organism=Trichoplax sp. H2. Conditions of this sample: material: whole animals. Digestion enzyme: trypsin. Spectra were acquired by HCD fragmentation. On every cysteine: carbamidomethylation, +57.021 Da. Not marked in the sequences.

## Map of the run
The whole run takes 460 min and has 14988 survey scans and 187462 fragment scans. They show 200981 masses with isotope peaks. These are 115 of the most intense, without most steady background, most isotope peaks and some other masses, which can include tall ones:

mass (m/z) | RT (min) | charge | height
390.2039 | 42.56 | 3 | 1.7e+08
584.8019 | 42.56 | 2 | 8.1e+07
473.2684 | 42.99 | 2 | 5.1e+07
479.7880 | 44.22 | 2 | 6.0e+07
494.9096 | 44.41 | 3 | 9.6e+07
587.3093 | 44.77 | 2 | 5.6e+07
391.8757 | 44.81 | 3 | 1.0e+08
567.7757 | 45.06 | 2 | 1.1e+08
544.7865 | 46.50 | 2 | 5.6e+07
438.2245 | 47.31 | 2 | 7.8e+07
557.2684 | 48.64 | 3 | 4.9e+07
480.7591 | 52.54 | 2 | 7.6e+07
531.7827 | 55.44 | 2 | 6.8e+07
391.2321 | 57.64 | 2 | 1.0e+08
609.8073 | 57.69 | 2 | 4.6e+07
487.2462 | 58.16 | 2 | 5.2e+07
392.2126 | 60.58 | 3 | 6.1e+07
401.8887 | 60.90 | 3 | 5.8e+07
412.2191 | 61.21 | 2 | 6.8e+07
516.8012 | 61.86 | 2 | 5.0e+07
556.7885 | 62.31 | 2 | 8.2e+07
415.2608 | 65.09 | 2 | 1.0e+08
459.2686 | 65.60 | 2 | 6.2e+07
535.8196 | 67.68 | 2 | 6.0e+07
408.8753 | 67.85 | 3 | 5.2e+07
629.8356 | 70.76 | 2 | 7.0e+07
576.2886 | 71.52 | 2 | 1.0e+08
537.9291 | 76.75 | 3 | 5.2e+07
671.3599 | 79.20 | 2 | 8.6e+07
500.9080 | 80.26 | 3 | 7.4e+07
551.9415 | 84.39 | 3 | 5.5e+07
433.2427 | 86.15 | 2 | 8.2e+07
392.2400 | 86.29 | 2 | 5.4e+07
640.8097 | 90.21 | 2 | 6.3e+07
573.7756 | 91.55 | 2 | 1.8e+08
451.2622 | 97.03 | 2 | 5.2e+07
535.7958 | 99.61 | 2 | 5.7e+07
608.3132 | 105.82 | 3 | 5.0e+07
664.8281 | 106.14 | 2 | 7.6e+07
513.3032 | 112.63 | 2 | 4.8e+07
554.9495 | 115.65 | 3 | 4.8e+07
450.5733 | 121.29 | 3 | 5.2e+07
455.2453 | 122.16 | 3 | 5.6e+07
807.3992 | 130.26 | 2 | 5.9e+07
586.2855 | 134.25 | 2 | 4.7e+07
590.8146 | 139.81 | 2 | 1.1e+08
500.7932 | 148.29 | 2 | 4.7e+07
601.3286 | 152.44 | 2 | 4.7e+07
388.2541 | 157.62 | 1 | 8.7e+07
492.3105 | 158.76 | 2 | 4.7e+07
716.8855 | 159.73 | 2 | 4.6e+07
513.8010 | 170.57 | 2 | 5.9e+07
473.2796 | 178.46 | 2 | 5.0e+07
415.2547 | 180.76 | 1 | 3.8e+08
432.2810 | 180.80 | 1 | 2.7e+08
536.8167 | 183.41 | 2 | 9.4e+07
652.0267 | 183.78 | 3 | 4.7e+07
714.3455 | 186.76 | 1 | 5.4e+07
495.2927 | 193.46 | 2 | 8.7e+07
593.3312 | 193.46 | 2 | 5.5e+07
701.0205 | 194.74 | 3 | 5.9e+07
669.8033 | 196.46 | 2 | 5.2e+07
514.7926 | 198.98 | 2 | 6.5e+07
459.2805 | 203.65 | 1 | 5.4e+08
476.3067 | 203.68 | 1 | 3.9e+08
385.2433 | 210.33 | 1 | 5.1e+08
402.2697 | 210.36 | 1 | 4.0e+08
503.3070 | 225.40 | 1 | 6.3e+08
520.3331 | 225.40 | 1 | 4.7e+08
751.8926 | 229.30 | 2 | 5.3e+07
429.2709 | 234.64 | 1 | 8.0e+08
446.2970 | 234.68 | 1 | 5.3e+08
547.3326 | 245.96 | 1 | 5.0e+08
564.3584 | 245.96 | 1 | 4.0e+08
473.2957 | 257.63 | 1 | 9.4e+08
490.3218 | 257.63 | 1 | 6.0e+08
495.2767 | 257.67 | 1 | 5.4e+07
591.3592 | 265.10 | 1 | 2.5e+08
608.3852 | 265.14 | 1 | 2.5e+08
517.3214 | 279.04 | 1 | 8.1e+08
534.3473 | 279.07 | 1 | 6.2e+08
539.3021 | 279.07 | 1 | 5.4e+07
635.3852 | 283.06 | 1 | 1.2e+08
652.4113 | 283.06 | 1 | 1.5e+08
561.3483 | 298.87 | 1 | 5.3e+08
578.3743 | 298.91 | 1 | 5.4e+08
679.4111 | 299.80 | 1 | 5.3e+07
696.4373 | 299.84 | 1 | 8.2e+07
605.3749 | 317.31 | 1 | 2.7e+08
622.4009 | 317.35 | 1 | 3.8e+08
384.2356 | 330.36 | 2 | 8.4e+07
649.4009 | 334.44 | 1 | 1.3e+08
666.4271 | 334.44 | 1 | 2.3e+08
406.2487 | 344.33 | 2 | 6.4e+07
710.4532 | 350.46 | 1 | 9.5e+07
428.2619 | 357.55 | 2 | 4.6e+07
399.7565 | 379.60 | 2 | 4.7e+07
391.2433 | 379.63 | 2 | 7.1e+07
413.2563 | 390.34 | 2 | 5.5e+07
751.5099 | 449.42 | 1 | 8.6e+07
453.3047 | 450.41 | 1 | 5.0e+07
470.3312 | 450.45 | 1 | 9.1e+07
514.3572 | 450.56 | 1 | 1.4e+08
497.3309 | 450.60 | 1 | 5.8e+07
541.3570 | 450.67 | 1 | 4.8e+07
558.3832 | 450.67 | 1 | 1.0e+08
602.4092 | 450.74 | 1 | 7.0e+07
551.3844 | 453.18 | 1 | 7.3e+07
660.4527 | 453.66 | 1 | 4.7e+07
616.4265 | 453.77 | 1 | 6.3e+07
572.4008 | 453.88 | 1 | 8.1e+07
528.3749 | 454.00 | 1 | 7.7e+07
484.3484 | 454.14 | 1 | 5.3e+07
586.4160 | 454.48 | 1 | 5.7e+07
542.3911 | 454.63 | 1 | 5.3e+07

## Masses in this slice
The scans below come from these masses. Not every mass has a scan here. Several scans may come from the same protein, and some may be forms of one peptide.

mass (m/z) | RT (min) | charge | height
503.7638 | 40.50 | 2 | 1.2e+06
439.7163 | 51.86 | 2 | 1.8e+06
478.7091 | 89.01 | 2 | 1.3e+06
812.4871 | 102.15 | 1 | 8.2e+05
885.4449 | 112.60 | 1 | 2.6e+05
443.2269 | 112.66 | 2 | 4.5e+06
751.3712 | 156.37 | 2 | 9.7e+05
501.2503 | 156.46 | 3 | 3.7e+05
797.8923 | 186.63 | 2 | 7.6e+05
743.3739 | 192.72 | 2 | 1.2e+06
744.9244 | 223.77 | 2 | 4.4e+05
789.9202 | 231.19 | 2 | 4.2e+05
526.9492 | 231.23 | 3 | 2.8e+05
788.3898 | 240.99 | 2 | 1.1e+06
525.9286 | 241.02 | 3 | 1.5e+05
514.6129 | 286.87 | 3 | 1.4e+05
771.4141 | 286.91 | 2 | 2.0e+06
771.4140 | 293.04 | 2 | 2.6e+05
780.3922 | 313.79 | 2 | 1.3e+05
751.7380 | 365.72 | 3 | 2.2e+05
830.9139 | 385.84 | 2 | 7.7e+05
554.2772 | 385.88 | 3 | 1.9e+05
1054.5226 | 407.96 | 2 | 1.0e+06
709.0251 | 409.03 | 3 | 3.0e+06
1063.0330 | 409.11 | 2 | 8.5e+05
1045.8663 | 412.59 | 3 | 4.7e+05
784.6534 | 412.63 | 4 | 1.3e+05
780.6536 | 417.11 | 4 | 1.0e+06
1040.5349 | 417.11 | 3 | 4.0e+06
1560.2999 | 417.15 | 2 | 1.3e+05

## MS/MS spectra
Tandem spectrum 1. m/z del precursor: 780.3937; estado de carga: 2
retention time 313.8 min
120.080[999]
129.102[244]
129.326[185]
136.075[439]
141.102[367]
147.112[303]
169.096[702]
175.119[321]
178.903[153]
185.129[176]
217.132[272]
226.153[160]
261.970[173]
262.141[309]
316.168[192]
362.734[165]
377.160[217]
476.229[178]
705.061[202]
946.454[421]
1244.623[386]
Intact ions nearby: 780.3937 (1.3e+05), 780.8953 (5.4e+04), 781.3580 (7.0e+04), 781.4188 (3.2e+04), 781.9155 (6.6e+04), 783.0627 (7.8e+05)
Candidate: APFGQLPMLEVDDK 99%
What each peak is: [(120.080, "immonium F"), (129.102, "y(1)-H2O"), (141.102, "a(2)"), (147.112, "y(1)"), (169.096, "b(2)"), (262.141, "y(2)"), (316.168, "b(3)"), (377.160, "y(3)"), (476.229, "y(4)"), (946.454, "y(8)"), (1244.623, "y(11)")]

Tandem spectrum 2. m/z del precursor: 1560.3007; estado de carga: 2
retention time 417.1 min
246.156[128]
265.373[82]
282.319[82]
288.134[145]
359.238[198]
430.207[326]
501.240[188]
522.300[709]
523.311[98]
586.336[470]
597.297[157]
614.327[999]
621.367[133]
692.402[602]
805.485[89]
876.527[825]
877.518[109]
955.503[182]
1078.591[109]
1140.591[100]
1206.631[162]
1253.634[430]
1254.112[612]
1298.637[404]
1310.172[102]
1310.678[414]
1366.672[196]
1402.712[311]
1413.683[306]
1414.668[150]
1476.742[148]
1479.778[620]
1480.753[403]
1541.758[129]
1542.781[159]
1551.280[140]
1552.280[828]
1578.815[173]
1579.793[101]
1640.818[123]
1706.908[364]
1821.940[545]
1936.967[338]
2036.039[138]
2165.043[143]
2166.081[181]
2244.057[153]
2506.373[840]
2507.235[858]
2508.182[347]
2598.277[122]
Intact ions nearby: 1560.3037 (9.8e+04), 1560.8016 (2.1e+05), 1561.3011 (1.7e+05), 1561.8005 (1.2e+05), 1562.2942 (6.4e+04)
Relative to scan 1, the neutral mass is about 1559.81 Da heavier. Moved by the same mass: scan 1's y(1) to 1706.908 (y(15) here), y(2) to 1821.940 (y(16) here), y(3) to 1936.967 (y(17) here), y(4) to 2036.039 (y(18) here).
Candidate: APFGQLPMLEVDDKVLCQSDAIAVYLAR 99%
What each peak is: [(246.156, "y(2)"), (359.238, "y(3)"), (430.207, "internal-PFGQ"), (501.240, "b(5)"), (522.300, "y(4)"), (597.297, "b(6)-NH3"), (614.327, "b(6)"), (621.367, "y(5)"), (692.402, "y(6)"), (805.485, "y(7)"), (876.527, "y(8)"), (955.503, "b(9)"), (1078.591, "y(10)"), (1206.631, "y(11)"), (1253.634, "y(22)^2"), (1298.637, "b(12)"), (1310.172, "y(23)^2"), (1366.672, "y(12)"), (1402.712, "y(25)^2"), (1541.758, "b(14)"), (1551.280, "prec-H2O^2"), (1578.815, "y(14)"), (1640.818, "b(15)"), (1706.908, "y(15)"), (1821.940, "y(16)"), (1936.967, "y(17)"), (2036.039, "y(18)"), (2244.057, "b(20)"), (2598.277, "b(24)")]

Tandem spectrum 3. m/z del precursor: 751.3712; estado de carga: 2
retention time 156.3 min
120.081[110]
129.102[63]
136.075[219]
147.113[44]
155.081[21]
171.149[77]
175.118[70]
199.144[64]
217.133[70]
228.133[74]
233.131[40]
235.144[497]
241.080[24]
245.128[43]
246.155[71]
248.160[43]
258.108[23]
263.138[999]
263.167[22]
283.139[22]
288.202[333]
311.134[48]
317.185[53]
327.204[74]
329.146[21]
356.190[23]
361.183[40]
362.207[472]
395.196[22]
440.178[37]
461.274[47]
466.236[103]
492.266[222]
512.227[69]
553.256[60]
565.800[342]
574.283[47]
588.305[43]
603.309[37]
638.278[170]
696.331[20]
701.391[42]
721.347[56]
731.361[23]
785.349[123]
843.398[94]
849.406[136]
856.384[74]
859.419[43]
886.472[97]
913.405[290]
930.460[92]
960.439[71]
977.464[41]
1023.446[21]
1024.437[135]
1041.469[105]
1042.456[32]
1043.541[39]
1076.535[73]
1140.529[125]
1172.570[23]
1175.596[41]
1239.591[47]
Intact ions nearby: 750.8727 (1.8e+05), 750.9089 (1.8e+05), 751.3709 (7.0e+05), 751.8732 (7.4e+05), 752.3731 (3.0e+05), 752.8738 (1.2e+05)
Candidate: VYVVQGAFGDAM(ox)TK 99%
What each peak is: [(120.081, "immonium F"), (129.102, "y(1)-H2O"), (136.075, "immonium Y"), (147.113, "y(1)"), (171.149, "internal-VV-CO"), (199.144, "internal-VV"), (228.133, "internal-VQ"), (235.144, "a(2)"), (245.128, "b(2)-H2O"), (248.160, "y(2)"), (263.138, "b(2)"), (327.204, "internal-VVQ"), (356.190, "internal-VQGA"), (362.207, "b(3)"), (395.196, "y(3)"), (461.274, "b(4)"), (466.236, "y(4)"), (512.227, "y(10)-H2O^2"), (574.283, "y(6)-CH4SO"), (638.278, "y(6)"), (721.347, "y(7)-CH4SO"), (785.349, "y(7)"), (849.406, "y(9)-CH4SO"), (856.384, "y(8)"), (913.405, "y(9)"), (977.464, "y(10)-CH4SO"), (1023.446, "y(10)-H2O"), (1024.437, "y(10)-NH3"), (1041.469, "y(10)"), (1076.535, "y(11)-CH4SO"), (1140.529, "y(11)"), (1175.596, "y(12)-CH4SO"), (1239.591, "y(12)")]

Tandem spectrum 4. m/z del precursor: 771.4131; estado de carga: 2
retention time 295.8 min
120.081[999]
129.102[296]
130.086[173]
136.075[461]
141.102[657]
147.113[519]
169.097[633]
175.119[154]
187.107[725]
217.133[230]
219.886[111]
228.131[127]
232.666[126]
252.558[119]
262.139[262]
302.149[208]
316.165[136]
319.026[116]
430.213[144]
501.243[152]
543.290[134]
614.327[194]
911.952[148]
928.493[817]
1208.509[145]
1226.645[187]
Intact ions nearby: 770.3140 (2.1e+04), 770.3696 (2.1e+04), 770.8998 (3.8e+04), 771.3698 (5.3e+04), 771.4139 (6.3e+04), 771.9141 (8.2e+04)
Candidate: APFGQLPILEVDDK 90%
What each peak is: [(120.081, "immonium F"), (129.102, "y(1)-H2O"), (130.086, "y(1)-NH3"), (141.102, "a(2)"), (147.113, "y(1)"), (169.097, "b(2)"), (262.139, "y(2)"), (302.149, "internal-PFG"), (316.165, "b(3)"), (501.243, "b(5)"), (543.290, "internal-PFGQL"), (614.327, "b(6)"), (928.493, "y(8)"), (1226.645, "y(11)")]

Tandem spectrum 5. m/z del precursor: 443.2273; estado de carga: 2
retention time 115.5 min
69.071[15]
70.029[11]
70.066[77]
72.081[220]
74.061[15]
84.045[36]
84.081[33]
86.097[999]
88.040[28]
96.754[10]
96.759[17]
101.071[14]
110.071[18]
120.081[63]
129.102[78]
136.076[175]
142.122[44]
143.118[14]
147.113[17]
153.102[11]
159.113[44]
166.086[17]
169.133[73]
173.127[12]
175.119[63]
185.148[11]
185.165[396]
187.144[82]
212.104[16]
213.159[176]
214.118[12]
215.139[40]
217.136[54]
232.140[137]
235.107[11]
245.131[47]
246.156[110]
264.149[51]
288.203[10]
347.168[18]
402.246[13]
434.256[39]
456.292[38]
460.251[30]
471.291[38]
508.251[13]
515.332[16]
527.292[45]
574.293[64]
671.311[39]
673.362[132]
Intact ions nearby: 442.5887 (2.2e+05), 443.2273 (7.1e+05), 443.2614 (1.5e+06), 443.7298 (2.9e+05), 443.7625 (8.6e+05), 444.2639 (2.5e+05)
Candidate: LTYFDAR 95%
What each peak is: [(74.061, "immonium T"), (86.097, "immonium L/I"), (88.040, "immonium D"), (120.081, "immonium F"), (136.076, "immonium Y"), (175.119, "y(1)"), (187.144, "a(2)"), (215.139, "b(2)"), (246.156, "y(2)"), (508.251, "y(4)"), (671.311, "y(5)")]

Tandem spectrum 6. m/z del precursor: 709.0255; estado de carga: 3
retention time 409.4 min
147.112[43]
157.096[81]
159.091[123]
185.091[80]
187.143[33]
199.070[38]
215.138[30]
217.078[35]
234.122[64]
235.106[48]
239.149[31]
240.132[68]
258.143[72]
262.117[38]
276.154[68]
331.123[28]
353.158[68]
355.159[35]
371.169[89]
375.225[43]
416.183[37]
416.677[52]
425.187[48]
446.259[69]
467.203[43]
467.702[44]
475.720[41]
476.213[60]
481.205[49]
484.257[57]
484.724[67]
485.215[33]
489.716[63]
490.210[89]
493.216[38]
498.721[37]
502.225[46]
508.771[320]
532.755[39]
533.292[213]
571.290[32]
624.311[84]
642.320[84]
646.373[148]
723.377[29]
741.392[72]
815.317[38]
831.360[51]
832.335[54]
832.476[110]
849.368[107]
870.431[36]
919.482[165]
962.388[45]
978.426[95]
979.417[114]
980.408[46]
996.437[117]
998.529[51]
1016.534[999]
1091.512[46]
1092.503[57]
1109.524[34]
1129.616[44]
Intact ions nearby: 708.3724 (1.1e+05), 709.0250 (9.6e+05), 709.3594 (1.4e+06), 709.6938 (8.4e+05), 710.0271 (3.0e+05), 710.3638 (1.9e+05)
Candidate: QKDFSENFLPSWLSAVEK 99%
What each peak is: [(147.112, "y(1)"), (157.096, "internal-PS-CO"), (159.091, "immonium W"), (185.091, "internal-PS"), (199.070, "internal-SE-H2O"), (217.078, "internal-SE"), (234.122, "internal-NF-CO"), (235.106, "internal-FS"), (239.149, "b(2)-H2O"), (240.132, "b(2)-NH3"), (258.143, "y(2)-H2O"), (262.117, "internal-NF"), (276.154, "y(2)"), (331.123, "internal-SEN"), (353.158, "internal-PSW-H2O"), (355.159, "b(3)-NH3"), (371.169, "internal-PSW"), (375.225, "y(3)"), (416.183, "b(7)-H2O^2"), (416.677, "b(7)-NH3^2"), (425.187, "b(7)^2"), (446.259, "y(4)"), (489.716, "b(8)-H2O^2"), (490.210, "b(8)-NH3^2"), (498.721, "b(8)^2"), (502.225, "b(4)-NH3"), (508.771, "y(9)^2"), (533.292, "y(5)"), (642.320, "internal-PSWLSA"), (646.373, "y(6)"), (831.360, "b(7)-H2O"), (832.335, "b(7)-NH3"), (849.368, "b(7)"), (919.482, "y(8)"), (978.426, "b(8)-H2O"), (979.417, "b(8)-NH3"), (996.437, "b(8)"), (998.529, "y(9)-H2O"), (1016.534, "y(9)"), (1091.512, "b(9)-H2O"), (1092.503, "b(9)-NH3"), (1109.524, "b(9)"), (1129.616, "y(10)")]

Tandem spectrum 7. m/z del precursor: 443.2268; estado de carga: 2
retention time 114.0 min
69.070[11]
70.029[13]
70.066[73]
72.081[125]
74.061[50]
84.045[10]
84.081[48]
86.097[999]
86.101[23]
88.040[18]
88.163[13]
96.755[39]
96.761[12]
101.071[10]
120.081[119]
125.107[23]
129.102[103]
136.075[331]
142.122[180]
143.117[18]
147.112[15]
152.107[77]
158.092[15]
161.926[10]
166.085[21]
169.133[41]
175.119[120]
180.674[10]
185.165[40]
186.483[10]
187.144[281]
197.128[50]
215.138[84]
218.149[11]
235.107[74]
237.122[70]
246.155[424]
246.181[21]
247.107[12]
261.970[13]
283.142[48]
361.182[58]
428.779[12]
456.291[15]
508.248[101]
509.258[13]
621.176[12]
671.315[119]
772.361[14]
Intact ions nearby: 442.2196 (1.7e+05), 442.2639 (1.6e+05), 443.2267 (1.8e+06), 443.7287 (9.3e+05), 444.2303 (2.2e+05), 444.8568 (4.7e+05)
Same precursor as scan 5, but 2 min earlier. Recurring here: scan 5's b(2), y(1), y(2), y(4) and y(5).
Candidate: LTYFDAR 99%
What each peak is: [(74.061, "immonium T"), (86.097, "immonium L/I"), (88.040, "immonium D"), (120.081, "immonium F"), (136.075, "immonium Y"), (158.092, "y(1)-NH3"), (175.119, "y(1)"), (187.144, "a(2)"), (197.128, "b(2)-H2O"), (215.138, "b(2)"), (246.155, "y(2)"), (361.182, "y(3)"), (508.248, "y(4)"), (671.315, "y(5)"), (772.361, "y(6)")]

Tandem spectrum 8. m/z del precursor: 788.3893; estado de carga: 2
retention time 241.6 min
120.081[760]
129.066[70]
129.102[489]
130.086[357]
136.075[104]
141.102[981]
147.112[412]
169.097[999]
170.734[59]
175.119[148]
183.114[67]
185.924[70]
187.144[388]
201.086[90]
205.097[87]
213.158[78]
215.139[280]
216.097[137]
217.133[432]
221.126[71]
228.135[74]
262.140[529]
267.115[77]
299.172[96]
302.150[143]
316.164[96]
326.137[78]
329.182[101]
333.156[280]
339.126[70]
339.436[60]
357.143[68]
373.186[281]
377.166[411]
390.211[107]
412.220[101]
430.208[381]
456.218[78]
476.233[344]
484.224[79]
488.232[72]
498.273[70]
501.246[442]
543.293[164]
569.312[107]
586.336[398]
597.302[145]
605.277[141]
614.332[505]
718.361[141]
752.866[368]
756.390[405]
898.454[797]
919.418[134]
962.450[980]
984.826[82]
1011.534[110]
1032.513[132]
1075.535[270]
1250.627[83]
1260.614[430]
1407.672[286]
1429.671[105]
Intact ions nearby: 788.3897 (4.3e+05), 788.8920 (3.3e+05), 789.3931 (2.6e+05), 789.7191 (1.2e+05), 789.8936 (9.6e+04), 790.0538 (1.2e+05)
Relative to scan 1, this peptide measures about 15.99 Da heavier. The peaks in common include scan 1's b(2), b(3), y(1), y(2), y(3) and y(4). Shifted by that mass: that scan's y(8) to 962.450, y(11) to 1260.614.
Candidate: APFGQLPM(ox)LEVDDK 99%
What each peak is: [(120.081, "immonium F"), (129.102, "y(1)-H2O"), (130.086, "y(1)-NH3"), (141.102, "a(2)"), (147.112, "y(1)"), (169.097, "b(2)"), (205.097, "internal-FG"), (262.140, "y(2)"), (299.172, "internal-GQL"), (302.150, "internal-PFG"), (316.164, "b(3)"), (333.156, "internal-FGQ"), (373.186, "b(4)"), (377.166, "y(3)"), (430.208, "internal-PFGQ"), (476.233, "y(4)"), (484.224, "b(5)-NH3"), (501.246, "b(5)"), (543.293, "internal-PFGQL"), (586.336, "a(6)"), (597.302, "b(6)-NH3"), (605.277, "y(5)"), (614.332, "b(6)"), (718.361, "y(6)"), (752.866, "y(13)^2"), (756.390, "prec-CH4SO^2"), (898.454, "y(8)-CH4SO"), (962.450, "y(8)"), (1011.534, "y(9)-CH4SO"), (1075.535, "y(9)"), (1260.614, "y(11)"), (1407.672, "y(12)"), (1429.671, "b(13)")]

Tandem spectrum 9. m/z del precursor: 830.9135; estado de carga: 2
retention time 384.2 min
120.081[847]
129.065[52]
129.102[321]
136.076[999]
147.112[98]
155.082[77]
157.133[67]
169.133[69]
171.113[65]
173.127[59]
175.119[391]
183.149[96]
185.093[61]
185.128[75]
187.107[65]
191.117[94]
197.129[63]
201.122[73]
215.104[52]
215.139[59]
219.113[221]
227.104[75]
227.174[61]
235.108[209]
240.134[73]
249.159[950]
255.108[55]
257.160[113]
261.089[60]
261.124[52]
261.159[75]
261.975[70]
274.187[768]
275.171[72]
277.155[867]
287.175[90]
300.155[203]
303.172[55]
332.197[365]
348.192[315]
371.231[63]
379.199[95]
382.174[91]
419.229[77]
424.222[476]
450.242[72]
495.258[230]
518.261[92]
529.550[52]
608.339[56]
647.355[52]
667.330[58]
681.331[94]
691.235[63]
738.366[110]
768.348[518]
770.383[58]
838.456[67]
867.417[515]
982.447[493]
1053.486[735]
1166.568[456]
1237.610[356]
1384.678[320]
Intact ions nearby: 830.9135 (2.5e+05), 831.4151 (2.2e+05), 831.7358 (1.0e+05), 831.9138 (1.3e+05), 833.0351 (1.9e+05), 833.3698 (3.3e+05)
Candidate: YLFALADVSYEDVR 99%
What each peak is: [(120.081, "immonium F"), (136.076, "immonium Y"), (157.133, "internal-AL-CO"), (175.119, "y(1)"), (185.128, "internal-AL"), (187.107, "internal-VS"), (191.117, "internal-FA-CO"), (215.104, "internal-DV"), (219.113, "internal-FA"), (249.159, "a(2)"), (257.160, "y(2)-NH3"), (261.159, "internal-LF"), (274.187, "y(2)"), (277.155, "b(2)"), (300.155, "internal-LAD"), (332.197, "internal-LFA"), (424.222, "b(3)"), (495.258, "b(4)"), (518.261, "y(4)"), (608.339, "b(5)"), (681.331, "y(5)"), (768.348, "y(6)"), (867.417, "y(7)"), (982.447, "y(8)"), (1053.486, "y(9)"), (1166.568, "y(10)"), (1237.610, "y(11)"), (1384.678, "y(12)")]

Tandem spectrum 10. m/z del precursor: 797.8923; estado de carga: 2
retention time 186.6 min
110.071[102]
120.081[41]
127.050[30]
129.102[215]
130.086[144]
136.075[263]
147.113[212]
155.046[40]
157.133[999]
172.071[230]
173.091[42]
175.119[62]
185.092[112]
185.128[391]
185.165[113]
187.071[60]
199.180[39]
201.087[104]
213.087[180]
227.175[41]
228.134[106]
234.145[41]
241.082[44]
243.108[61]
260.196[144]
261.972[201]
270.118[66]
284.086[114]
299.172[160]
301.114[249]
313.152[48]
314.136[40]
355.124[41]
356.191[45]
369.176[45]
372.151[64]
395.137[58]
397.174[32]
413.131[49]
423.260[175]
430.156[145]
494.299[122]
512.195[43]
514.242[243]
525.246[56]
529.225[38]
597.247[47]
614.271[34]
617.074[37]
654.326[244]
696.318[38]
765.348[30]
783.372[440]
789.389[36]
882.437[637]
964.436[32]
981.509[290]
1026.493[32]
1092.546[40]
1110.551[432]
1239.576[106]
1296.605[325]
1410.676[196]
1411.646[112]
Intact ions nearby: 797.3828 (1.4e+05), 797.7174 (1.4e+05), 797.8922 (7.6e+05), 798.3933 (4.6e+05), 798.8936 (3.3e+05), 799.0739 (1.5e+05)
Candidate: no peptide assigned

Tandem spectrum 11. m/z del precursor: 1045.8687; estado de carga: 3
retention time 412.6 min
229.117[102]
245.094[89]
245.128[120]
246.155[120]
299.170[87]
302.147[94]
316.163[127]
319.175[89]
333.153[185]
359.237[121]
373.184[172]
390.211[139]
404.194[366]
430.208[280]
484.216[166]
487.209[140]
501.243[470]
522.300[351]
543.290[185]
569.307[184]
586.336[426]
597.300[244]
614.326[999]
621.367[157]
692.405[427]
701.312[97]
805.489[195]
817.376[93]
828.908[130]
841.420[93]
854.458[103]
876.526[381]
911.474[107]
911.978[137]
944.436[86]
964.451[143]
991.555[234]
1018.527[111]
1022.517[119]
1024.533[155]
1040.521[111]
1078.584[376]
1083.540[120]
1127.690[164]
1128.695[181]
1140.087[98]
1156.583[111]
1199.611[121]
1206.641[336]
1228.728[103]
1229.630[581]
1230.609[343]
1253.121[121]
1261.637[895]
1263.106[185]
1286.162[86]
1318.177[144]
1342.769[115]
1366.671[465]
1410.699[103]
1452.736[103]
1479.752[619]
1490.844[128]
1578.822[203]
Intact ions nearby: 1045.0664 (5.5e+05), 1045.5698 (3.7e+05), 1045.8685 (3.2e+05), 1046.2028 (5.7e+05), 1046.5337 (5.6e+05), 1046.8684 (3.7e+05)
Relative to scan 2, the neutral mass is about 16.00 Da heavier. Recurring here: that scan's y(5), y(6), y(7), y(8), y(10), y(11), y(12) and y(14). Moved by the same mass, divided by the ion's charge: that scan's y(22)^2 to 1261.637, y(23)^2 to 1318.177, y(25)^2 to 1410.699.
Candidate: APFGQLPM(ox)LEVDDKVLCQSDAIAVYLAR 99%
What each peak is: [(229.117, "internal-EV"), (245.094, "internal-PM(ox)"), (245.128, "internal-PF"), (246.155, "y(2)"), (299.170, "internal-GQL"), (302.147, "internal-PFG"), (316.163, "b(3)"), (333.153, "internal-FGQ"), (359.237, "y(3)"), (373.184, "b(4)"), (430.208, "internal-PFGQ"), (484.216, "b(5)-NH3"), (501.243, "b(5)"), (522.300, "y(4)"), (543.290, "internal-PFGQL"), (597.300, "b(6)-NH3"), (614.326, "b(6)"), (621.367, "y(5)"), (692.405, "y(6)"), (701.312, "internal-PM(ox)LEVD"), (805.489, "y(7)"), (828.908, "b(15)^2"), (876.526, "y(8)"), (911.474, "y(16)^2"), (911.978, "y(16)^2 iso1"), (991.555, "y(9)"), (1018.527, "y(18)^2"), (1024.533, "prec-CH4SO^3"), (1078.584, "y(10)"), (1199.611, "b(11)"), (1206.641, "y(11)"), (1229.630, "y(22)-CH4SO^2"), (1253.121, "y(22)-NH3^2"), (1261.637, "y(22)^2"), (1286.162, "y(23)-CH4SO^2"), (1318.177, "y(23)^2"), (1366.671, "y(12)"), (1410.699, "y(25)^2"), (1479.752, "y(13)"), (1578.822, "y(14)")]

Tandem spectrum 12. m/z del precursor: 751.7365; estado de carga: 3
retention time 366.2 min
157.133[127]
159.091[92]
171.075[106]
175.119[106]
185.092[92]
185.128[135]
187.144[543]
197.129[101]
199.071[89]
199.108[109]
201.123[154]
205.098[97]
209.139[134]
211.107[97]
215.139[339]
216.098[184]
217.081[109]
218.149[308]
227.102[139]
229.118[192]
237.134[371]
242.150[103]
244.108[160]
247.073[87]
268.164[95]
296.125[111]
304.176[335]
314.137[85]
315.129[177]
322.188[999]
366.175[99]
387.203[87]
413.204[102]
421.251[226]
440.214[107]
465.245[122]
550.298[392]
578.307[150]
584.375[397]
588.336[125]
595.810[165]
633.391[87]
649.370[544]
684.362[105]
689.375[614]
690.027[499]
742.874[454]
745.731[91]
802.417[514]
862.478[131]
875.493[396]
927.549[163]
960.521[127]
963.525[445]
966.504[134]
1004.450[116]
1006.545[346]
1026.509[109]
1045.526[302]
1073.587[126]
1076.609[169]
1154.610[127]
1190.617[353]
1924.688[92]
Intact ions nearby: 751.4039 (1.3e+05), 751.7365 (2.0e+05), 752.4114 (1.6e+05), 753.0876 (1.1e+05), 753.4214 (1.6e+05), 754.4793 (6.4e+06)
Candidate: AIHVEVPEPESHTLEPLGVAK picked at isotope +1 90%
What each peak is: [(157.133, "a(2)"), (185.128, "b(2)"), (201.123, "y(2)-NH3"), (218.149, "y(2)"), (268.164, "internal-PLG"), (304.176, "b(3)-H2O"), (322.188, "b(3)"), (366.175, "internal-HVE"), (421.251, "b(4)"), (465.245, "internal-HVEV"), (550.298, "b(5)"), (584.375, "y(6)"), (649.370, "b(6)"), (689.375, "y(13)^2"), (690.027, "y(19)^3"), (745.731, "prec-NH3^3"), (802.417, "y(15)^2"), (927.549, "y(9)")]
Probable second peptide in the scan: AGGEILTFDQLALR [z=2] - y(1) 175.119, b(4) 315.129, y(7) 862.478, y(8) 963.525, y(9) 1076.609

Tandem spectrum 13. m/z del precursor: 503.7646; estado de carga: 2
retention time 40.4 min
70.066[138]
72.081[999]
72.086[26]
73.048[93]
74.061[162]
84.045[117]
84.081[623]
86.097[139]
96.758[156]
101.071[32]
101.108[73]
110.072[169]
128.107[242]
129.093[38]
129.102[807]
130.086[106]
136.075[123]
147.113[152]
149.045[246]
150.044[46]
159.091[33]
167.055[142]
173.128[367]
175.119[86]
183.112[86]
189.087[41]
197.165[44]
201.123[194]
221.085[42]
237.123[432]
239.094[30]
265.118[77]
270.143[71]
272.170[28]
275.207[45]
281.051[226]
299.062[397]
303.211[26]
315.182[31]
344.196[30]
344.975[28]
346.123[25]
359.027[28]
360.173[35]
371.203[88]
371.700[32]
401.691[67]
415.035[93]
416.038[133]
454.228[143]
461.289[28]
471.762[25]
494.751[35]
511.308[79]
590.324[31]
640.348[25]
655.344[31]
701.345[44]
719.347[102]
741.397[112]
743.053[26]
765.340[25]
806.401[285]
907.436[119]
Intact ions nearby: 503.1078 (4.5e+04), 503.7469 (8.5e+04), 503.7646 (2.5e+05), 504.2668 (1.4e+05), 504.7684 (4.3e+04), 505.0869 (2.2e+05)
Candidate: VTSEEWKK 99%
What each peak is: [(72.081, "immonium V"), (74.061, "immonium T"), (84.045, "immonium E-H2O"), (84.081, "immonium K-NH3"), (101.108, "immonium K"), (129.102, "y(1)-H2O"), (130.086, "y(1)-NH3"), (147.113, "y(1)"), (159.091, "immonium W"), (173.128, "a(2)"), (183.112, "b(2)-H2O"), (201.123, "b(2)"), (270.143, "b(3)-H2O"), (275.207, "y(2)"), (346.123, "internal-SEE"), (454.228, "y(7)^2"), (461.289, "y(3)"), (494.751, "prec-H2O^2"), (590.324, "y(4)"), (806.401, "y(6)"), (907.436, "y(7)")]

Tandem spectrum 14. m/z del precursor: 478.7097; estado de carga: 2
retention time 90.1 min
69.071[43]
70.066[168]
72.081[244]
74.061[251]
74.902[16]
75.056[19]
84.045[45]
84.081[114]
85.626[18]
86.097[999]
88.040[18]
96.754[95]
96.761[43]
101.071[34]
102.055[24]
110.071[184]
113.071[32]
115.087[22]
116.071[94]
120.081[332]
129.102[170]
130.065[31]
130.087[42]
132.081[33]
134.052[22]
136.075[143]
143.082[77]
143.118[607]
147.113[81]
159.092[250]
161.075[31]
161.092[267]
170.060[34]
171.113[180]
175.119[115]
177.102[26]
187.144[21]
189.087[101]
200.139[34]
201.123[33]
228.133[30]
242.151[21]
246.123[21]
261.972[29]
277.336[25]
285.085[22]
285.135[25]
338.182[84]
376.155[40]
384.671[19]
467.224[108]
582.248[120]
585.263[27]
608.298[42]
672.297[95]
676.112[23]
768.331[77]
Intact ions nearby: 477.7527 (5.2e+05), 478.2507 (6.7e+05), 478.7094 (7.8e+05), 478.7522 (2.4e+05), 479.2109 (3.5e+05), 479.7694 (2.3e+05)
Candidate: TSWDEYR 99%
What each peak is: [(74.061, "a(1)"), (84.045, "immonium E-H2O"), (88.040, "immonium D"), (102.055, "immonium E"), (136.075, "immonium Y"), (159.092, "immonium W"), (161.092, "a(2)"), (175.119, "y(1)"), (189.087, "b(2)"), (338.182, "y(2)"), (376.155, "y(5)-NH3^2"), (384.671, "y(5)^2"), (467.224, "y(3)"), (582.248, "y(4)"), (768.331, "y(5)")]

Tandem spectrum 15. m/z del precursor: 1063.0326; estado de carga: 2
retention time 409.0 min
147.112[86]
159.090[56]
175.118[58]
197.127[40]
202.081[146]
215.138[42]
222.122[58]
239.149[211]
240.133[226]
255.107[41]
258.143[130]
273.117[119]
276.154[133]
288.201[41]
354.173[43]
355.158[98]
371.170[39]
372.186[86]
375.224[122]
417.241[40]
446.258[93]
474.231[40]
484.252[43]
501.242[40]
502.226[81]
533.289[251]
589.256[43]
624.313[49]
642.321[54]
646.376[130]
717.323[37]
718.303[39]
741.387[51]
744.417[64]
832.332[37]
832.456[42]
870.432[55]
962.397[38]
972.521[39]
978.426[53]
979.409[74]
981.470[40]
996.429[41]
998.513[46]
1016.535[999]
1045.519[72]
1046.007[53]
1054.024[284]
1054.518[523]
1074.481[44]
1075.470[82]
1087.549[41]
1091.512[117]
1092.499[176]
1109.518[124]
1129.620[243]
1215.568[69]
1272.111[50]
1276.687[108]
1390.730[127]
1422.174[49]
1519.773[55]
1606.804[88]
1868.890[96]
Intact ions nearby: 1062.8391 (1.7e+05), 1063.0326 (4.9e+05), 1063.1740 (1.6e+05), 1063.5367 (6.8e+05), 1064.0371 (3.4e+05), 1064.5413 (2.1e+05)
The same neutral mass as scan 6, at another charge and at about the same time. Recurring here: scan 6's y(1), y(2), y(3), y(4), y(5), y(6), y(9) and y(10).
Candidate: QKDFSENFLPSWLSAVEK 99%
What each peak is: [(147.112, "y(1)"), (159.090, "immonium W"), (239.149, "b(2)-H2O"), (240.133, "b(2)-NH3"), (258.143, "y(2)-H2O"), (276.154, "y(2)"), (354.173, "b(3)-H2O"), (355.158, "b(3)-NH3"), (371.170, "internal-PSW"), (372.186, "b(3)"), (375.224, "y(3)"), (446.258, "y(4)"), (474.231, "internal-SWLS"), (484.252, "internal-LPSW"), (501.242, "b(4)-H2O"), (502.226, "b(4)-NH3"), (533.289, "y(5)"), (589.256, "b(5)-NH3"), (642.321, "internal-PSWLSA"), (646.376, "y(6)"), (717.323, "b(6)-H2O"), (718.303, "b(6)-NH3"), (832.332, "b(7)-NH3"), (832.456, "y(7)"), (978.426, "b(8)-H2O"), (979.409, "b(8)-NH3"), (981.470, "b(17)-NH3^2"), (996.429, "b(8)"), (1016.535, "y(9)"), (1054.024, "prec-H2O^2"), (1054.518, "prec-NH3^2"), (1091.512, "b(9)-H2O"), (1092.499, "b(9)-NH3"), (1109.518, "b(9)"), (1129.620, "y(10)"), (1276.687, "y(11)"), (1390.730, "y(12)"), (1519.773, "y(13)"), (1606.804, "y(14)"), (1868.890, "y(16)")]

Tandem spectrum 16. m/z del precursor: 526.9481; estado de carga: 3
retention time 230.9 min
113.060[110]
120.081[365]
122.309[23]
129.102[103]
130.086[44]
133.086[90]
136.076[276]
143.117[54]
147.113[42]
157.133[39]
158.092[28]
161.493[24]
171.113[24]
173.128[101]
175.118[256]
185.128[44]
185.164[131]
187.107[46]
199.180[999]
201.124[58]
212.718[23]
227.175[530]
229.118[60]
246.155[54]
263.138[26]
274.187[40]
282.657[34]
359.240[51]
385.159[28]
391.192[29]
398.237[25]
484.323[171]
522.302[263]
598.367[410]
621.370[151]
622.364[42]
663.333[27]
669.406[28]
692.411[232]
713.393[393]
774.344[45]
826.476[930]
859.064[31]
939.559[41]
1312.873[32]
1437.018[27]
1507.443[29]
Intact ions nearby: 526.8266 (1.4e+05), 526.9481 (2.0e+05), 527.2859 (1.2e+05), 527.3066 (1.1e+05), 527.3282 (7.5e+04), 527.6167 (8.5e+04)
Against scan 2, this peptide measures about 1540.76 Da lighter. The peaks in common include that scan's y(2), y(3), y(4), y(5) and y(6).
Candidate: VLCQSDAIAVYLAR 99%
What each peak is: [(136.076, "immonium Y"), (158.092, "y(1)-NH3"), (175.118, "y(1)"), (185.164, "a(2)"), (246.155, "y(2)"), (359.240, "y(3)"), (522.302, "y(4)"), (621.370, "y(5)"), (692.411, "y(6)"), (774.344, "b(7)")]
Probable second peptide in the scan: LLLDNPLVR [z=2] - b(2) 227.175, y(2) 274.187, y(4) 484.323, y(5) 598.367, y(6) 713.393, y(7) 826.476, y(8) 939.559

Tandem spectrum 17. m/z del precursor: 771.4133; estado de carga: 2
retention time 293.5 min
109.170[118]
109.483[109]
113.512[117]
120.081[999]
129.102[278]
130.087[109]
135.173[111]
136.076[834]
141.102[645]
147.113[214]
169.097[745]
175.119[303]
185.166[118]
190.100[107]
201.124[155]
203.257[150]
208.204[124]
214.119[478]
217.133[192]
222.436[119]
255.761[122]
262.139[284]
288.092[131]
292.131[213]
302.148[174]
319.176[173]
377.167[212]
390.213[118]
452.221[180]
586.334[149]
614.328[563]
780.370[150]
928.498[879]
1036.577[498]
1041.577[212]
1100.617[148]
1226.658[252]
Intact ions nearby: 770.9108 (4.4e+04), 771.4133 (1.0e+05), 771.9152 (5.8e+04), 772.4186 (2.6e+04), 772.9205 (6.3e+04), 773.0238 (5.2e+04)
The same precursor as scan 4, but 2 min earlier. The peaks in common include that scan's b(2), b(6), y(1), y(2), y(8) and y(11).
Candidate: APFGQLPILEVDDK 99%
What each peak is: [(120.081, "immonium F"), (129.102, "y(1)-H2O"), (130.087, "y(1)-NH3"), (141.102, "a(2)"), (147.113, "y(1)"), (169.097, "b(2)"), (262.139, "y(2)"), (302.148, "internal-PFG"), (377.167, "y(3)"), (586.334, "a(6)"), (614.328, "b(6)"), (928.498, "y(8)"), (1041.577, "y(9)"), (1226.658, "y(11)")]

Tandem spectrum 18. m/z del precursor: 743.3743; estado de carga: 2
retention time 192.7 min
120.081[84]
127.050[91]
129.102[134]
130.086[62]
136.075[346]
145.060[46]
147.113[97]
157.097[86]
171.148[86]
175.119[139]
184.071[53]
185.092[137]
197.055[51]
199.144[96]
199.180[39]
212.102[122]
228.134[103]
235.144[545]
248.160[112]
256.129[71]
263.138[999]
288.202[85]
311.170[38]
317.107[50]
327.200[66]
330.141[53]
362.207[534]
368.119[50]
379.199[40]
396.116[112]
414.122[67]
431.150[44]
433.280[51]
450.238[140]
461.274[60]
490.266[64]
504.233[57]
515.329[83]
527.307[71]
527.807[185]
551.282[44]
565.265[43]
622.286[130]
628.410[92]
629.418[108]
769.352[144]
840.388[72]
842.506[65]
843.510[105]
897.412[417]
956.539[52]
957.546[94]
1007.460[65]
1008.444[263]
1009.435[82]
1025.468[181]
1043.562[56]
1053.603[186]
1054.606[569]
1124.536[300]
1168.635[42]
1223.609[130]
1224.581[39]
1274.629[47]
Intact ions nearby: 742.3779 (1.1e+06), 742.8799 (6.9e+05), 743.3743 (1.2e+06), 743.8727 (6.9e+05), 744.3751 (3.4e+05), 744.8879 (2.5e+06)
Against scan 3, this peptide measures about 15.99 Da lighter. The peaks in common include that scan's b(2), b(3), b(4), y(1) and y(2). Shifted by that mass: that scan's y(3) to 379.199, y(4) to 450.238, y(6) to 622.286, y(7) to 769.352, y(8) to 840.388.
Candidate: VYVVQGAFGDAMTK 99%
What each peak is: [(120.081, "immonium F"), (129.102, "y(1)-H2O"), (130.086, "y(1)-NH3"), (136.075, "immonium Y"), (147.113, "y(1)"), (171.148, "internal-VV-CO"), (199.144, "internal-VV"), (228.134, "internal-VQ"), (235.144, "a(2)"), (248.160, "y(2)"), (263.138, "b(2)"), (327.200, "internal-VVQ"), (362.207, "b(3)"), (379.199, "y(3)"), (433.280, "a(4)"), (450.238, "y(4)"), (461.274, "b(4)"), (490.266, "internal-YVVQ"), (504.233, "y(10)-H2O^2"), (565.265, "y(5)"), (622.286, "y(6)"), (769.352, "y(7)"), (840.388, "y(8)"), (897.412, "y(9)"), (1007.460, "y(10)-H2O"), (1008.444, "y(10)-NH3"), (1025.468, "y(10)"), (1124.536, "y(11)"), (1223.609, "y(12)")]

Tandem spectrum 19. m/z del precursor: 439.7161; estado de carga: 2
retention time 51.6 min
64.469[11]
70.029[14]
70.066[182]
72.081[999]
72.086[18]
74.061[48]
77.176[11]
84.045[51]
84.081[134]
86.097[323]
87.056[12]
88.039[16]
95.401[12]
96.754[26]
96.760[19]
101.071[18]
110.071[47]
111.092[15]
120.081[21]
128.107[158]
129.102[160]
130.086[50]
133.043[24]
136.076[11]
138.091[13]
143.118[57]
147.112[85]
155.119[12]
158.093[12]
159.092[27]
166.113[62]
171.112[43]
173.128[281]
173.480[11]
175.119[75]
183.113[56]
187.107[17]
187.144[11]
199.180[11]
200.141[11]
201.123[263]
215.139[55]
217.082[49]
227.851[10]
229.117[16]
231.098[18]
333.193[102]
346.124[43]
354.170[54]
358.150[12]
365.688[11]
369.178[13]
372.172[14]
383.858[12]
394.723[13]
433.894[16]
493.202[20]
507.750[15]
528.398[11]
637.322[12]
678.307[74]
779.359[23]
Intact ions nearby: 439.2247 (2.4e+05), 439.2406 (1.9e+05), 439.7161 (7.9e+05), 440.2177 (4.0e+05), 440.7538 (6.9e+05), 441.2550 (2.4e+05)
Compared with scan 13, this peptide measures about 128.10 Da lighter. Shared peaks include that scan's b(2) and y(1). Moved by the same mass: that scan's y(3) to 333.193 (y(2) here), y(6) to 678.307 (y(5) here).
Candidate: VTSEEWK 80%
What each peak is: [(72.081, "immonium V"), (74.061, "immonium T"), (84.045, "immonium E-H2O"), (84.081, "immonium K-NH3"), (129.102, "y(1)-H2O"), (130.086, "y(1)-NH3"), (147.112, "y(1)"), (159.092, "immonium W"), (173.128, "a(2)"), (183.113, "b(2)-H2O"), (201.123, "b(2)"), (217.082, "internal-SE"), (333.193, "y(2)"), (346.124, "internal-SEE"), (678.307, "y(5)"), (779.359, "y(6)")]

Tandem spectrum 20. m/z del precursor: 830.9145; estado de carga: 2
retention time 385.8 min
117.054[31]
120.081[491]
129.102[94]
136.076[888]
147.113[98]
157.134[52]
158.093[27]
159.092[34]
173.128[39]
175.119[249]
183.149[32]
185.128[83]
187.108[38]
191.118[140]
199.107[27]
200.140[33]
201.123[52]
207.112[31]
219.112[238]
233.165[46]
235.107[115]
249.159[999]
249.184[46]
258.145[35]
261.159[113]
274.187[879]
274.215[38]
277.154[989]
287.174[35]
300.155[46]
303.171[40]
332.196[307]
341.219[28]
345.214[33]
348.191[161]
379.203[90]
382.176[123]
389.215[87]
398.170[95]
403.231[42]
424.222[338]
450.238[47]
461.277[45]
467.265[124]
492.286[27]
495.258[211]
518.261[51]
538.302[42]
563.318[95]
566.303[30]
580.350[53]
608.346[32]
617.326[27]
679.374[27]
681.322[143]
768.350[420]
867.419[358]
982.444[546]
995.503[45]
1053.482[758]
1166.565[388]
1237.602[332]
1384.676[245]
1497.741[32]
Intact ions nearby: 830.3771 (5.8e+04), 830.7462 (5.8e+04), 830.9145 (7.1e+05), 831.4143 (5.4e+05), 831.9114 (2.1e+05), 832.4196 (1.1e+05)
Same precursor as scan 9, but 2 min later. Recurring here: scan 9's y(5), y(6), y(7), y(8), y(9), y(10), y(11) and y(12).
Candidate: YLFALADVSYEDVR 99%
What each peak is: [(120.081, "immonium F"), (136.076, "immonium Y"), (157.134, "internal-AL-CO"), (158.093, "y(1)-NH3"), (175.119, "y(1)"), (185.128, "internal-AL"), (187.108, "internal-VS"), (191.118, "internal-FA-CO"), (219.112, "internal-FA"), (233.165, "internal-LF-CO"), (249.159, "a(2)"), (261.159, "internal-LF"), (274.187, "y(2)"), (277.154, "b(2)"), (300.155, "internal-LAD"), (332.196, "internal-LFA"), (389.215, "y(3)"), (403.231, "internal-FALA"), (424.222, "b(3)"), (467.265, "a(4)"), (495.258, "b(4)"), (518.261, "y(4)"), (580.350, "a(5)"), (608.346, "b(5)"), (679.374, "b(6)"), (681.322, "y(5)"), (768.350, "y(6)"), (867.419, "y(7)"), (982.444, "y(8)"), (1053.482, "y(9)"), (1166.565, "y(10)"), (1237.602, "y(11)"), (1384.676, "y(12)")]

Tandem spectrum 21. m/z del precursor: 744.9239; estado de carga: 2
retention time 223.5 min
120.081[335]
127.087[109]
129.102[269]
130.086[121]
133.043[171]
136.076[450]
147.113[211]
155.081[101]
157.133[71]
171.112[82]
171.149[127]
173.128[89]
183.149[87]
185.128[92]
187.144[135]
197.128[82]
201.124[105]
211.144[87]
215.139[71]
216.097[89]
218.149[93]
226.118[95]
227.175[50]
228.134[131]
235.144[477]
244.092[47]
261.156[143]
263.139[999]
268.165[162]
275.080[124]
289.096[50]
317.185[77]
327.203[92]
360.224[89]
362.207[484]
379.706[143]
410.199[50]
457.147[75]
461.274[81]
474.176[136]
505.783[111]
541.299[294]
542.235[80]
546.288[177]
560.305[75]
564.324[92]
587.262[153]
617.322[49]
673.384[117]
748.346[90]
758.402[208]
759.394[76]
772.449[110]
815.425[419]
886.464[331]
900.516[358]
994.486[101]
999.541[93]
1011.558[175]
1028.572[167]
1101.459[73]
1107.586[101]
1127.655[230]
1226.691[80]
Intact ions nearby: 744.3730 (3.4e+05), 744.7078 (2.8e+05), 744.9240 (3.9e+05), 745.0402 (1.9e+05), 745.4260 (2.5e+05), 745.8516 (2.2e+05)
Candidate: VYVVQGAVNDLIAK 99%
What each peak is: [(129.102, "y(1)-H2O"), (130.086, "y(1)-NH3"), (136.076, "immonium Y"), (147.113, "y(1)"), (157.133, "internal-IA-CO"), (171.112, "internal-AV"), (185.128, "internal-IA"), (201.124, "y(2)-NH3"), (218.149, "y(2)"), (227.175, "internal-LI"), (228.134, "internal-VQ"), (235.144, "a(2)"), (263.139, "b(2)"), (327.203, "internal-VVQ"), (362.207, "b(3)"), (461.274, "b(4)"), (505.783, "y(10)-H2O^2"), (564.324, "y(11)^2"), (673.384, "y(6)"), (772.449, "y(7)"), (900.516, "y(9)"), (1011.558, "y(10)-NH3"), (1028.572, "y(10)"), (1127.655, "y(11)"), (1226.691, "y(12)")]

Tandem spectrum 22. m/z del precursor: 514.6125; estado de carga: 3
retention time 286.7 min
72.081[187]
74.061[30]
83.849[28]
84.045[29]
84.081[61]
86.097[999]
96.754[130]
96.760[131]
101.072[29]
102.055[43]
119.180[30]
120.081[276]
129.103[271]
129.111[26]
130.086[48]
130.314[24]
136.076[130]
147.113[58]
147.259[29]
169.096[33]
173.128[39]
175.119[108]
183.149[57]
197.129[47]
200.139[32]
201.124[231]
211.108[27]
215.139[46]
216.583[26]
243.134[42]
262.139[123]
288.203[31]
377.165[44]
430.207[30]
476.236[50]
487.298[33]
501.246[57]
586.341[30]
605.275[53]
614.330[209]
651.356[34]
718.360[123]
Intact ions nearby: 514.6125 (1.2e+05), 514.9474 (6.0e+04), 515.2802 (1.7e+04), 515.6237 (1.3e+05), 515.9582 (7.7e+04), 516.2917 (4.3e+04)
Same neutral mass as scan 17, at another charge, but 7 min earlier. Shared peaks include scan 17's b(2), b(6), y(1), y(2) and y(3).
Candidate: APFGQLPILEVDDK 99%
What each peak is: [(72.081, "immonium V"), (74.061, "y(1)^2"), (84.045, "immonium E-H2O"), (84.081, "immonium K-NH3"), (86.097, "immonium L/I"), (101.072, "immonium Q"), (102.055, "immonium E"), (120.081, "immonium F"), (129.103, "y(1)-H2O"), (130.086, "y(1)-NH3"), (147.113, "y(1)"), (169.096, "b(2)"), (215.139, "internal-LE-CO"), (243.134, "internal-LE"), (262.139, "y(2)"), (377.165, "y(3)"), (430.207, "internal-PFGQ"), (476.236, "y(4)"), (501.246, "b(5)"), (605.275, "y(5)"), (614.330, "b(6)"), (718.360, "y(6)")]

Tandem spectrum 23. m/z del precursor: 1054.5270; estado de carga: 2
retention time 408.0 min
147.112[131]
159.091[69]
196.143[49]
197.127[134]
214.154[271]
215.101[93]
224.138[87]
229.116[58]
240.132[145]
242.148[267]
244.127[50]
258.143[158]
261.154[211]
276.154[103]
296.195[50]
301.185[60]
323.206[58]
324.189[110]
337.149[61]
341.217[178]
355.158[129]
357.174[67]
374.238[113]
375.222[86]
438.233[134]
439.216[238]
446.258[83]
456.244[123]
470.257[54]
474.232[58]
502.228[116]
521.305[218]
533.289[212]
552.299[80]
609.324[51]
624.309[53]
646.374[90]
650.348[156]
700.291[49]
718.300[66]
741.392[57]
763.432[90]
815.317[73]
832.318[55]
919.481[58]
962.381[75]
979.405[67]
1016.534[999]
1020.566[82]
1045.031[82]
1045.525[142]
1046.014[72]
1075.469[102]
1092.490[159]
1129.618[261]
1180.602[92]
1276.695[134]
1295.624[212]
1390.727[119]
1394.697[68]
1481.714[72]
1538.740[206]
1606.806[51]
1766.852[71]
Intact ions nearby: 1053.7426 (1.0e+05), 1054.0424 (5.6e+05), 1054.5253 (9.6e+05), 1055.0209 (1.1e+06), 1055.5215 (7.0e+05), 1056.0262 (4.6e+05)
Compared with scan 15, this peptide measures about 17.01 Da lighter. Recurring here: scan 15's y(4), y(5), y(6), y(9), y(10), y(11), y(12) and y(14). Moved by the same mass: scan 15's b(8) to 979.405, b(9) to 1092.490.
Candidate: (pyro)-QKDFSENFLPSWLSAVEK 90%
What each peak is: [(147.112, "y(1)"), (159.091, "immonium W"), (229.116, "internal-VE"), (240.132, "b(2)"), (244.127, "internal-KD"), (258.143, "y(2)-H2O"), (276.154, "y(2)"), (337.149, "b(3)-H2O"), (355.158, "b(3)"), (375.222, "y(3)"), (446.258, "y(4)"), (474.232, "a(4)"), (502.228, "b(4)"), (533.289, "y(5)"), (646.374, "y(6)"), (700.291, "b(6)-H2O"), (718.300, "b(6)"), (815.317, "b(7)-NH3"), (919.481, "y(8)"), (962.381, "b(8)-NH3"), (979.405, "b(8)"), (1016.534, "y(9)"), (1075.469, "b(9)-NH3"), (1092.490, "b(9)"), (1129.618, "y(10)"), (1276.695, "y(11)"), (1390.727, "y(12)"), (1606.806, "y(14)")]
Probable second peptide in the scan: QLVDLGSVDCGSLLEFLNK [z=2] - b(2) 242.148, y(2) 261.154, b(3) 341.217, y(3) 374.238, b(4) 456.244, y(4) 521.305, y(5) 650.348, y(6) 763.432, y(9) 1020.566, y(10) 1180.602, y(11) 1295.624, y(12) 1394.697, y(13) 1481.714, y(14) 1538.740, y(16) 1766.852

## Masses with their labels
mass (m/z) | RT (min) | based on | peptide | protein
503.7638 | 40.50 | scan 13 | VTSEEWKK | Uncharacterized protein (B3SEC6)
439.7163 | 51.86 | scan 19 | VTSEEWK (uncertain) | Uncharacterized protein (B3SEC6), if the peptide is right
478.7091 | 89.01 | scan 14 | TSWDEYR | Uncharacterized protein (B3SEC6)
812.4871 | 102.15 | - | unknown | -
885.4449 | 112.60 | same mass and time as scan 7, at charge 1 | LTYFDAR | Uncharacterized protein (B3SEC6)
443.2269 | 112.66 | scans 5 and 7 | LTYFDAR | Uncharacterized protein (B3SEC6)
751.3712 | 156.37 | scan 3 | VYVVQGAFGDAM(ox)TK | Uncharacterized protein (B3SEC6)
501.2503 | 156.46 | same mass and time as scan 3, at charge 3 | VYVVQGAFGDAM(ox)TK | Uncharacterized protein (B3SEC6)
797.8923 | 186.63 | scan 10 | unknown | -
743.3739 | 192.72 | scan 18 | VYVVQGAFGDAMTK | Uncharacterized protein (B3SEC6)
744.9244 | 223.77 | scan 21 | VYVVQGAVNDLIAK | a variant or close relative of Uncharacterized protein (B3SEC6)
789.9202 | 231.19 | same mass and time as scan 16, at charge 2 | VLCQSDAIAVYLAR | Uncharacterized protein (B3SEC6)
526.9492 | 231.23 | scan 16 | VLCQSDAIAVYLAR | Uncharacterized protein (B3SEC6)
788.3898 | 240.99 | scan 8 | APFGQLPM(ox)LEVDDK | Uncharacterized protein (B3SEC6)
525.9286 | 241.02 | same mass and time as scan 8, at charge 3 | APFGQLPM(ox)LEVDDK | Uncharacterized protein (B3SEC6)
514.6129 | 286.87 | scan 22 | APFGQLPILEVDDK | a variant or close relative of Uncharacterized protein (B3SEC6)
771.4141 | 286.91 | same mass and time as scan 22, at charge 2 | APFGQLPILEVDDK | a variant or close relative of Uncharacterized protein (B3SEC6)
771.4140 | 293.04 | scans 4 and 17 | APFGQLPILEVDDK | a variant or close relative of Uncharacterized protein (B3SEC6)
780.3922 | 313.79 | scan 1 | APFGQLPMLEVDDK | Uncharacterized protein (B3SEC6)
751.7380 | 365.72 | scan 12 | AIHVEVPEPESHTLEPLGVAK picked at isotope +1 | Electron transfer flavoprotein subunit beta (B3RU85)
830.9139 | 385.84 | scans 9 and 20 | YLFALADVSYEDVR | Uncharacterized protein (B3SEC6)
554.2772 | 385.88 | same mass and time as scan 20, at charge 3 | YLFALADVSYEDVR | Uncharacterized protein (B3SEC6)
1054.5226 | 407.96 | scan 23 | (pyro)-QKDFSENFLPSWLSAVEK | Uncharacterized protein (B3SEC6)
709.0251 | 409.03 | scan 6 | QKDFSENFLPSWLSAVEK | Uncharacterized protein (B3SEC6)
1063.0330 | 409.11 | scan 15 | QKDFSENFLPSWLSAVEK | Uncharacterized protein (B3SEC6)
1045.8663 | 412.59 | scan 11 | APFGQLPM(ox)LEVDDKVLCQSDAIAVYLAR | Uncharacterized protein (B3SEC6)
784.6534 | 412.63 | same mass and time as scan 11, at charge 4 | APFGQLPM(ox)LEVDDKVLCQSDAIAVYLAR | Uncharacterized protein (B3SEC6)
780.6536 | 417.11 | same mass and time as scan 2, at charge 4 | APFGQLPMLEVDDKVLCQSDAIAVYLAR | Uncharacterized protein (B3SEC6)
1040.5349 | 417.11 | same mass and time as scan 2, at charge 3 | APFGQLPMLEVDDKVLCQSDAIAVYLAR | Uncharacterized protein (B3SEC6)
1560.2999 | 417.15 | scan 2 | APFGQLPMLEVDDKVLCQSDAIAVYLAR | Uncharacterized protein (B3SEC6)

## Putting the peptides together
- Scans 1, 2, 3, 4, 5, 6, 7, 8, 9, 11, 13, 14, 15, 16, 17, 18, 20, 21, 22 and 23: 11 peptides of Uncharacterized protein (TRIADDRAFT_34448, B3SEC6, Trichoplax adhaerens) or of its close relatives. Scan 19 may belong here too.